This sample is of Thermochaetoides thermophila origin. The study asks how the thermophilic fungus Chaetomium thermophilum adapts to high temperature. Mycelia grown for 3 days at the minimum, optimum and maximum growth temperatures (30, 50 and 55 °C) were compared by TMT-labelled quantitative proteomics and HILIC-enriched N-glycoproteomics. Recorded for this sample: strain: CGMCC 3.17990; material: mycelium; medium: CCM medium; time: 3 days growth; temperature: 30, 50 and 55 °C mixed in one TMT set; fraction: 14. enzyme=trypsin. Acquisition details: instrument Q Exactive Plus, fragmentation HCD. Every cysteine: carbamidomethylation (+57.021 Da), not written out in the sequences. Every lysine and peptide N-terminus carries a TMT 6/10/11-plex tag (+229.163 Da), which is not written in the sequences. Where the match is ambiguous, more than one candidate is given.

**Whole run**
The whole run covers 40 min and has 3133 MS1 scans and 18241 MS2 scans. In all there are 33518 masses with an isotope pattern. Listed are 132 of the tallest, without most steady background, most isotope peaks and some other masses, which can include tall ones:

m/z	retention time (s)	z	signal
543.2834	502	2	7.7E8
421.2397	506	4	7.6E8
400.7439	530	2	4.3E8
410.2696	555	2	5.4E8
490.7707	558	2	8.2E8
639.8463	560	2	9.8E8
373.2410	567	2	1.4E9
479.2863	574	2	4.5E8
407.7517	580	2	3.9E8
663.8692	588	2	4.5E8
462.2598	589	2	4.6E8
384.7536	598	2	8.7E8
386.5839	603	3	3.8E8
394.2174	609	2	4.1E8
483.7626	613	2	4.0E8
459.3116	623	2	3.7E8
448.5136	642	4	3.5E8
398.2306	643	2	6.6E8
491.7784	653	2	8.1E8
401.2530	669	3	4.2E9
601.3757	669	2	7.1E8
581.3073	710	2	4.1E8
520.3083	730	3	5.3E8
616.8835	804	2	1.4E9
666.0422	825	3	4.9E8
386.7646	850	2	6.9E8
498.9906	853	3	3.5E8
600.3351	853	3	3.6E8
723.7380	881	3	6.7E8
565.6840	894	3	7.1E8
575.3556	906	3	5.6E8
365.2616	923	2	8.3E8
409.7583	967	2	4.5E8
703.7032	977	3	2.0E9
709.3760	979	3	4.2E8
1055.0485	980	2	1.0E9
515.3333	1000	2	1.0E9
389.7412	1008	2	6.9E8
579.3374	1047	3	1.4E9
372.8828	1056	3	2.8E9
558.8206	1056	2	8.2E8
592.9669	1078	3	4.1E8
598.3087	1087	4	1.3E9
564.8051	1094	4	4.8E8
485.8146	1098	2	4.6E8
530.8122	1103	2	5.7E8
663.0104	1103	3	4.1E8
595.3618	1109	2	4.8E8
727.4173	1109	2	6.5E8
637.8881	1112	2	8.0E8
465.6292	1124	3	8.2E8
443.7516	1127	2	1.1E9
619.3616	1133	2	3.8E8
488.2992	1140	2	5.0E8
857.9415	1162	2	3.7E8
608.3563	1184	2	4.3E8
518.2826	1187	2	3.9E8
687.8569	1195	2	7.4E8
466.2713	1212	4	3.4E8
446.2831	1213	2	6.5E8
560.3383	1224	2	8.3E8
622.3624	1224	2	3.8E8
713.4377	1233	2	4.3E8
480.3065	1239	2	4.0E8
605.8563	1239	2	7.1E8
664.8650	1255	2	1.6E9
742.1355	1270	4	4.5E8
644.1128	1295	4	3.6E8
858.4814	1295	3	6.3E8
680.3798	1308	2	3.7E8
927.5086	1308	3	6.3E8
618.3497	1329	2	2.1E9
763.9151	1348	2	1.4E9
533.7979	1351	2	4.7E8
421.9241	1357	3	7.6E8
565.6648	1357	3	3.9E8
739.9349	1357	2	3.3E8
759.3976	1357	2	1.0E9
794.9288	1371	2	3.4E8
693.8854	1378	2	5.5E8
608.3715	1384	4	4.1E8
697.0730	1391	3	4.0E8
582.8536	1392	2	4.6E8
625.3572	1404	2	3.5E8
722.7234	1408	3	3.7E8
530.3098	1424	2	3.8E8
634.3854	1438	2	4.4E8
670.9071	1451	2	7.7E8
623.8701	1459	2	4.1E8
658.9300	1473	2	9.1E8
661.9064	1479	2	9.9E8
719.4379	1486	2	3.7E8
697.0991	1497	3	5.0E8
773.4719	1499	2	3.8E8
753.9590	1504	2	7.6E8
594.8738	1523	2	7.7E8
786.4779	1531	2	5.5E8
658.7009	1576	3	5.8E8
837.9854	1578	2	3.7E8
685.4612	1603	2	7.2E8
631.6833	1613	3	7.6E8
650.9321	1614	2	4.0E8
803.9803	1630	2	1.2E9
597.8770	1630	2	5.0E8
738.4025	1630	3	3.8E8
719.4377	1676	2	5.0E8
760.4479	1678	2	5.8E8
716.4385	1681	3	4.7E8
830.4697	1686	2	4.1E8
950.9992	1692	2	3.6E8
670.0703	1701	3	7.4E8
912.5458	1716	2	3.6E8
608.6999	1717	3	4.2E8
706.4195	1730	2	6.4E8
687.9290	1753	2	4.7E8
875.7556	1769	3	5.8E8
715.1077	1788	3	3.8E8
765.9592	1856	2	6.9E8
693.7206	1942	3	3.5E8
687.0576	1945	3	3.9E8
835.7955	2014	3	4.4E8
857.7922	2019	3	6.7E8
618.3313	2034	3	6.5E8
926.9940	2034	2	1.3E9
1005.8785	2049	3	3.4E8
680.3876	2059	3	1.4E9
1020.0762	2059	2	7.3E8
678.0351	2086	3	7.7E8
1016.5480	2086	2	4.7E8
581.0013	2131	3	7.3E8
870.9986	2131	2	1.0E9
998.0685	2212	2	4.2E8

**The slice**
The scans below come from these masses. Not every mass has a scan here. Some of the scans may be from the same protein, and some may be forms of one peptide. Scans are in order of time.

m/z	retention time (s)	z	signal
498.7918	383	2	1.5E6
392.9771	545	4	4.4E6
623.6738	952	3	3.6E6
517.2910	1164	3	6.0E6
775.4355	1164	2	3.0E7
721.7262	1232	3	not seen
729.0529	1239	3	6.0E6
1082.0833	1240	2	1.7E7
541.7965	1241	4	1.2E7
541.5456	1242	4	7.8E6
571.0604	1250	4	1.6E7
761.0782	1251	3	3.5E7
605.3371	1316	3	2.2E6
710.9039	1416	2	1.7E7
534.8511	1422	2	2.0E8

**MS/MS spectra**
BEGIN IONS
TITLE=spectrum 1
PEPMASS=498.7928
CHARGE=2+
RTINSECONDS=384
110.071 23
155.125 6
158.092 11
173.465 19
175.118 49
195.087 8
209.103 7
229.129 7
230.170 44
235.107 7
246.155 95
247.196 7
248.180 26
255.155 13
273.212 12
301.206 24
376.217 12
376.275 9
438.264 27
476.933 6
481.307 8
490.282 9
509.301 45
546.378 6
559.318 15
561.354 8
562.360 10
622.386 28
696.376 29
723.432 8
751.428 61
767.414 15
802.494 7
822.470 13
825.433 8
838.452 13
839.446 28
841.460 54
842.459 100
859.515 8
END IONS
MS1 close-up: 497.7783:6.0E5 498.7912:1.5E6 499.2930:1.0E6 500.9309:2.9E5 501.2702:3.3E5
Assignments:
- y1 +R, 175.12
- y2 +A, 246.16
- y5 +AIE, 559.32
- y6 +H, 696.38
- b1 +A, 301.21
- b2 +H, 438.26
- b3 +A, 509.30
- b4 +I, 622.39
- b5 +E, 751.43
- b5++, 376.22
- b6 +A, 822.47
- y1-NH3, 158.09
- y2-NH3, 229.13
- a1, 273.21
- a3, 481.31
- a5, 723.43
- precursor-NH3++, 490.28
- int(HA), 209.10
- Imm-H, 110.07
- tag ion, 230.17
Plausible peptides:
1) AHAIEAR	0.99

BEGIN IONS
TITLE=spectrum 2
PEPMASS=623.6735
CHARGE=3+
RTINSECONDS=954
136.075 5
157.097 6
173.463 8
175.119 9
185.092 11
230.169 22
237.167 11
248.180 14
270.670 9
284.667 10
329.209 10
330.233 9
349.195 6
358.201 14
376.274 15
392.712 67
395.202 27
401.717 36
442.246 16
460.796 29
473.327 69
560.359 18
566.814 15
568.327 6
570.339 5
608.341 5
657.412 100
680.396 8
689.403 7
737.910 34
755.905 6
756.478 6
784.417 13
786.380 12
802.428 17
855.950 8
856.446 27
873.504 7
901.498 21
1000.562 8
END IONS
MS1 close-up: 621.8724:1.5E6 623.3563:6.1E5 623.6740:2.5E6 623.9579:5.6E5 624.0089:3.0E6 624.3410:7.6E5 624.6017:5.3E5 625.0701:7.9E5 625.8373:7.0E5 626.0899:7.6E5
Assignments:
- y1 +R, 175.12
- y3 +GY, 395.20
- y11++, 755.91
- b8++, 680.40
- b9++ +N(deam), 737.91
- Imm-Y, 136.08
- tag ion, 230.17
Plausible peptides:
1) ELSISNKEN(deam)GYR	0.45

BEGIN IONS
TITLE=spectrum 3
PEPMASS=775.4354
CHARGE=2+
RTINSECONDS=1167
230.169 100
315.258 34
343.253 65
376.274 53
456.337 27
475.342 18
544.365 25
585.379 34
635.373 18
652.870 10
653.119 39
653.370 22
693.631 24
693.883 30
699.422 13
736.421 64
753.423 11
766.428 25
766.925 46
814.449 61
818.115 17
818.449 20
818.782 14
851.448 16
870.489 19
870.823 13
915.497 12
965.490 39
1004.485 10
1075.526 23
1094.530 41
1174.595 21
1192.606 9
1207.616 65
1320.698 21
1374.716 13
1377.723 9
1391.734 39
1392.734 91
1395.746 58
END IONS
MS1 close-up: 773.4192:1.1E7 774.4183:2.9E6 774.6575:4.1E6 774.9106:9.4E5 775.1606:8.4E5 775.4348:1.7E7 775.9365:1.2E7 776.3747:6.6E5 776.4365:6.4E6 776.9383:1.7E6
Assignments:
- y1 +K, 376.27
- y2 +V, 475.34
- y3 +C, 635.37
- y4 +T, 736.42
- y5 +D, 851.45
- y6 +N, 965.49
- y7 +E, 1094.53
- y8 +L, 1207.62
- b1 +I, 343.25
- b2 +L, 456.34
- b3 +E, 585.38
- b4 +N, 699.42
- b5 +D, 814.45
- b6 +T, 915.50
- b7 +C, 1075.53
- b8 +V, 1174.60
- a1, 315.26
- precursor-H2O++, 766.43
- precursor-NH3++, 766.93
- tag ion, 230.17
Plausible peptides:
1) ILENDTCVK	0.99

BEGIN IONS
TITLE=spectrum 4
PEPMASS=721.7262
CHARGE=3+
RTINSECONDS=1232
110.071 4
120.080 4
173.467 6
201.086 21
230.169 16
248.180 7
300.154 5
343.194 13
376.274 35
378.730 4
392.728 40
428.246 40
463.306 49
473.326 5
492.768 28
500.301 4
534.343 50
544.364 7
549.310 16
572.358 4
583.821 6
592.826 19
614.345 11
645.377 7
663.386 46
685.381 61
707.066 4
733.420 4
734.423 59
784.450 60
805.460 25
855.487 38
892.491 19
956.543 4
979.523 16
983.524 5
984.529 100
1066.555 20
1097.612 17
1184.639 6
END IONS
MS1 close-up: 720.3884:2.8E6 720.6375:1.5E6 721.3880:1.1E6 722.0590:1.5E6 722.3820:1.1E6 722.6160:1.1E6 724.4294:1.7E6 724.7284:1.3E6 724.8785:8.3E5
Assignments:
- y1 +K, 376.27
- y2 +S, 463.31
- y3 +A, 534.34
- y4 +E, 663.39
- y5 +A, 734.42
- y6 +A, 805.46
- y7 +S, 892.49
- y8 +S, 979.52
- y9 +S, 1066.56
- b3 +AQA, 500.30
- b5 +GG, 614.35
- b6 +A, 685.38
- b7 +V, 784.45
- b8 +A, 855.49
- b9 +E, 984.53
- b10 +I, 1097.61
- b11 +S, 1184.64
- y4-H2O, 645.38
- int(AE), 201.09
- int(VAE), 300.15
- tag ion, 230.17
Plausible peptides:
1) AQAGGAVAEISSSAAEASK	0.99

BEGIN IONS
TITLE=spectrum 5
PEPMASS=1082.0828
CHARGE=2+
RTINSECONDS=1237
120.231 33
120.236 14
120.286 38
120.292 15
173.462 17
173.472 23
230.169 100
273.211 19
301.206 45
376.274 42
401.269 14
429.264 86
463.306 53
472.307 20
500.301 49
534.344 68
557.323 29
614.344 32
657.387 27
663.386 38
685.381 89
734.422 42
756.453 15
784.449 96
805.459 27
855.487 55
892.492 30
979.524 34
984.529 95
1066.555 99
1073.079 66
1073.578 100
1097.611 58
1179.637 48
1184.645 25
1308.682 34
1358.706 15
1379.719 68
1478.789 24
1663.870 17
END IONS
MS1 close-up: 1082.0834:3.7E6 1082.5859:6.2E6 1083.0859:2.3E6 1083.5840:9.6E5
The same neutral mass as scan 4, at another charge and at about the same time. Shared peaks include that scan's y2, y3, y4, y5, y6, y7, y8 and y9.
Assignments:
- y1 +K, 376.27
- y2 +S, 463.31
- y3 +A, 534.34
- y4 +E, 663.39
- y5 +A, 734.42
- y6 +A, 805.46
- y7 +S, 892.49
- y8 +S, 979.52
- y9 +S, 1066.56
- y10 +I, 1179.64
- y11 +E, 1308.68
- y12 +A, 1379.72
- y13 +V, 1478.79
- y16 +GGA, 1663.87
- b1 +A, 301.21
- b2 +Q, 429.26
- b3 +A, 500.30
- b4 +G, 557.32
- b5 +G, 614.34
- b6 +A, 685.38
- b7 +V, 784.45
- b8 +A, 855.49
- b9 +E, 984.53
- b10 +I, 1097.61
- b11 +S, 1184.65
- b13 +SS, 1358.71
- a1, 273.21
- a2, 401.27
- a3, 472.31
- a6, 657.39
- a7, 756.45
- precursor-H2O++, 1073.08
- precursor-NH3++, 1073.58
- tag ion, 230.17
Plausible peptides:
1) AQAGGAVAEISSSAAEASK	0.99

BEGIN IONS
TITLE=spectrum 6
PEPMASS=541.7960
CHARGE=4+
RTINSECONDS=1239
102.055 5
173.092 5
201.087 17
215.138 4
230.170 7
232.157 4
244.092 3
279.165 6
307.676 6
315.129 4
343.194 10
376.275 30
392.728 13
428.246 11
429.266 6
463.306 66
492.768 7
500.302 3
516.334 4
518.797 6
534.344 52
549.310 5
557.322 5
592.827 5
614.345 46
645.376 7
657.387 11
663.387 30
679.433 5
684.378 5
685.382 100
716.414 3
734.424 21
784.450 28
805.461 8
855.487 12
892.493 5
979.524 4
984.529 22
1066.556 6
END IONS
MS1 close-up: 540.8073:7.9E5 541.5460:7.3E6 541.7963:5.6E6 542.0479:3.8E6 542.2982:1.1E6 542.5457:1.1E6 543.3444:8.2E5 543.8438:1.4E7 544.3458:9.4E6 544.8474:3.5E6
Assignments:
- y1 +K, 376.28
- y2 +S, 463.31
- y2++, 232.16
- y3 +A, 534.34
- y4 +E, 663.39
- y5 +A, 734.42
- y6 +A, 805.46
- y7 +S, 892.49
- y8 +S, 979.52
- y9 +S, 1066.56
- b2 +AQ, 429.27
- b3 +A, 500.30
- b4 +G, 557.32
- b5 +G, 614.35
- b6 +A, 685.38
- b7 +V, 784.45
- b8 +A, 855.49
- b9 +E, 984.53
- y3-H2O, 516.33
- y4-H2O, 645.38
- y5-H2O, 716.41
- a6, 657.39
- int(AE-CO), 173.09
- int(AE), 201.09
- Imm-E, 102.06
- tag ion, 230.17
Plausible peptides:
1) AQAGGAVAEISSSAAEASK via the M+1 peak	0.99

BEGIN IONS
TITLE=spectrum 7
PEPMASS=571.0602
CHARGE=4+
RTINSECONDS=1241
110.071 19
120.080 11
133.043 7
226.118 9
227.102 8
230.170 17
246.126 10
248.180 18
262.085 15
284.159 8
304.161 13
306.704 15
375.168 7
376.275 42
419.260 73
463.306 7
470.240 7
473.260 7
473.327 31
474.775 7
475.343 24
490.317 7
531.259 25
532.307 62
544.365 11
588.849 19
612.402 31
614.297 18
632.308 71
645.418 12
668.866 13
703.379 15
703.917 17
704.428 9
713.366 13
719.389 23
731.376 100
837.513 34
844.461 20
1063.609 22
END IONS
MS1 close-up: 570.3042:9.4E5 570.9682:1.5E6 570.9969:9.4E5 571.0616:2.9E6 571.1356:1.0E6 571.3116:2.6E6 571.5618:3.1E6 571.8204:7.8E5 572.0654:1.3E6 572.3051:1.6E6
Assignments:
- y1 +K, 376.28
- y2 +V, 475.34
- y3 +H, 612.40
- y3++, 306.70
- y5 +PQ, 837.51
- y5++, 419.26
- y7 +PE, 1063.61
- y7++, 532.31
- y8++ +L, 588.85
- y9++ +C, 668.87
- y10++ +T, 719.39
- b3 +DAD, 531.26
- b4 +T, 632.31
- b5 +V, 731.38
- b6 +I, 844.46
- y6-H2O++, 474.78
- b4-H2O, 614.30
- b5-H2O, 713.37
- a5, 703.38
- int(PQ), 226.12
- int(PE), 227.10
- int(TC), 262.09
- int(ITC), 375.17
- Imm-H, 110.07
- Imm-C(cam), 133.04
- tag ion, 230.17
Plausible peptides:
1) DADTVITCLPEPQHVK	0.99

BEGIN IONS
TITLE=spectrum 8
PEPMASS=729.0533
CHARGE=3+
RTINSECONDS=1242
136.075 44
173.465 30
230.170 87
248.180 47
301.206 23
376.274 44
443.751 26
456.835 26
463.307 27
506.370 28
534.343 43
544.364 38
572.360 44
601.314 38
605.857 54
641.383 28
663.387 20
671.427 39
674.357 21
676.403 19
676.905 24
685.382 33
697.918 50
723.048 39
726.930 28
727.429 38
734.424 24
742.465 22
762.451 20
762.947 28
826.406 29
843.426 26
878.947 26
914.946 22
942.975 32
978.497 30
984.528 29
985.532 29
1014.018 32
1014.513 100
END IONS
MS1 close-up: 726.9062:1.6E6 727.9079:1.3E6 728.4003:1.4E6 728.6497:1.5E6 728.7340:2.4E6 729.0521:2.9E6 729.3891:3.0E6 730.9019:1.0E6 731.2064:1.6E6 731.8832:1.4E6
Assignments: nothing assigned
Plausible peptides: not identified

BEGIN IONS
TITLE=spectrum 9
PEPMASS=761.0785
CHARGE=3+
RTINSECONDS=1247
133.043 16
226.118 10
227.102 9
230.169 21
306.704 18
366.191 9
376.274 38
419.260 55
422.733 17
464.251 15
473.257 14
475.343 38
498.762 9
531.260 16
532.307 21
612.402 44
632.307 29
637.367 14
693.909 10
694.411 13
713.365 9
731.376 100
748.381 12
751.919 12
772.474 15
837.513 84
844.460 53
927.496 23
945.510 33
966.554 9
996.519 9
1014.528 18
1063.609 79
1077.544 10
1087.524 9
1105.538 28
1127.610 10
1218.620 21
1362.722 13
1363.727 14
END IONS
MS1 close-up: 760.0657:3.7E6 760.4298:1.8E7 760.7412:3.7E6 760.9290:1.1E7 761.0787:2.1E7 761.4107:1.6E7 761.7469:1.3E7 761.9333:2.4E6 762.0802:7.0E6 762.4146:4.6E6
Same neutral mass as scan 7, in a different charge state and at about the same time. Recurring here: scan 7's y1, y2, y3, y3++, y5, y5++, y7 and y7++.
Assignments:
- y1 +K, 376.27
- y2 +V, 475.34
- y3 +H, 612.40
- y3++, 306.70
- y5 +PQ, 837.51
- y5++, 419.26
- y6 +E, 966.55
- y7 +P, 1063.61
- y7++, 532.31
- b3 +DAD, 531.26
- b4 +T, 632.31
- b5 +V, 731.38
- b6 +I, 844.46
- b7 +T, 945.51
- b8 +C, 1105.54
- b9 +L, 1218.62
- b5-H2O, 713.37
- b7-H2O, 927.50
- b8-H2O, 1087.52
- a8, 1077.54
- int(PQ), 226.12
- int(PE), 227.10
- Imm-C(cam), 133.04
- tag ion, 230.17
Plausible peptides:
1) DADTVITCLPEPQHVK	0.99

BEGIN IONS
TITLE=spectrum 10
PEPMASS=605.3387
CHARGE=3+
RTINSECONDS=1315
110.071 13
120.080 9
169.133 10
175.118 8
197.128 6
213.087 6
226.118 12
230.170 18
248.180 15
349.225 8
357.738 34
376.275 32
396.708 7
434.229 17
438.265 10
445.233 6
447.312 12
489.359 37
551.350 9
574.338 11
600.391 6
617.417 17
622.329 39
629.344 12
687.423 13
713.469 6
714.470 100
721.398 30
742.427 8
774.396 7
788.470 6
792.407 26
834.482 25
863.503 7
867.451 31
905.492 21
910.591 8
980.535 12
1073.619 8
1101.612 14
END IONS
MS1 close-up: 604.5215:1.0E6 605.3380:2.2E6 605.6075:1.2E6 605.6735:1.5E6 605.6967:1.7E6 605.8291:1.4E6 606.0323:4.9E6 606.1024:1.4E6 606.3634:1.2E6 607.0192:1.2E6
Assignments:
- y1 +R, 175.12
- y5, 622.33
- y6 +V, 721.40
- y7 +L, 834.48
- b2 +HA, 438.27
- b3 +I, 551.35
- b7, 867.45
- b7++, 434.23
- b8 +I, 980.54
- Imm-H, 110.07
- tag ion, 230.17
Plausible peptides:
1) HAISN(deam)GGILVGYNIR	0.95

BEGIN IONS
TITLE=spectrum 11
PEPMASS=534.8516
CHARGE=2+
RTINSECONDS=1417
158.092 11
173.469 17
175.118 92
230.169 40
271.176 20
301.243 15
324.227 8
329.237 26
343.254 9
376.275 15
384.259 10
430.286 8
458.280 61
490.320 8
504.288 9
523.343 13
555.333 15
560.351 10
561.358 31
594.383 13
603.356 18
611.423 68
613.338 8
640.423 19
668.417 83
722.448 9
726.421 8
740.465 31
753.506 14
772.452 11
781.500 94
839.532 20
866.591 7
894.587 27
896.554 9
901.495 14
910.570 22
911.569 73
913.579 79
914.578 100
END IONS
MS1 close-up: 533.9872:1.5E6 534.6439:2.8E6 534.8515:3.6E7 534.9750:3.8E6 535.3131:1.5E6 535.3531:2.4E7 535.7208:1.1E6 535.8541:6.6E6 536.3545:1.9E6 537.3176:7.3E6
Assignments:
- y1 +R, 175.12
- y5, 611.42
- y6 +E, 740.47
- b1 +V, 329.24
- b2 +E, 458.28
- b3 +P, 555.33
- b4 +I, 668.42
- b5 +L, 781.50
- b6 +L, 894.59
- y1-NH3, 158.09
- y2-NH3, 271.18
- y3-NH3, 384.26
- y6-H2O, 722.45
- a1, 301.24
- a2, 430.29
- a4, 640.42
- a5, 753.51
- a6, 866.59
- int(PIL), 324.23
- tag ion, 230.17
Plausible peptides:
1) VEPILLR	0.99

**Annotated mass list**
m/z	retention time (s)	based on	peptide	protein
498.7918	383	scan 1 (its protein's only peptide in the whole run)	AHAIEAR	beta-glucosidase (G0S0L4) (rests on one peptide)
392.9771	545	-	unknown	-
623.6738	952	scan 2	ELSISNKEN(deam)GYR (only a guess)	Glutamine synthetase (G0S0P7), if the peptide is right
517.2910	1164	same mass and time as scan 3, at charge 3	ILENDTCVK	Glutamine synthetase (G0S0P7)
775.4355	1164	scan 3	ILENDTCVK	Glutamine synthetase (G0S0P7)
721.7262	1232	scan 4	AQAGGAVAEISSSAAEASK	3-hydroxyisobutyrate dehydrogenase (G0S7M8)
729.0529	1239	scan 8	unknown	-
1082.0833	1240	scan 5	AQAGGAVAEISSSAAEASK	3-hydroxyisobutyrate dehydrogenase (G0S7M8)
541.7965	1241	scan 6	AQAGGAVAEISSSAAEASK via the M+1 peak	3-hydroxyisobutyrate dehydrogenase (G0S7M8)
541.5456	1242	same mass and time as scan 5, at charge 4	AQAGGAVAEISSSAAEASK	3-hydroxyisobutyrate dehydrogenase (G0S7M8)
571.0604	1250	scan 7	DADTVITCLPEPQHVK	3-hydroxyisobutyrate dehydrogenase (G0S7M8)
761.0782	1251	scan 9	DADTVITCLPEPQHVK	3-hydroxyisobutyrate dehydrogenase (G0S7M8)
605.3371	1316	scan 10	HAISN(deam)GGILVGYNIR	Isoamyl alcohol oxidase-like protein (G0SEM1)
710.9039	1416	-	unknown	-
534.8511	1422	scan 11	VEPILLR	3-hydroxyisobutyrate dehydrogenase (G0S7M8)

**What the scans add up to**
- Scans 4, 5, 6, 7, 9 and 11: 3 peptides of 3-hydroxyisobutyrate dehydrogenase (CTHT_0036890, G0S7M8, Chaetomium thermophilum). These scans cover residues 74-108 and 188-194 of its 338 residues.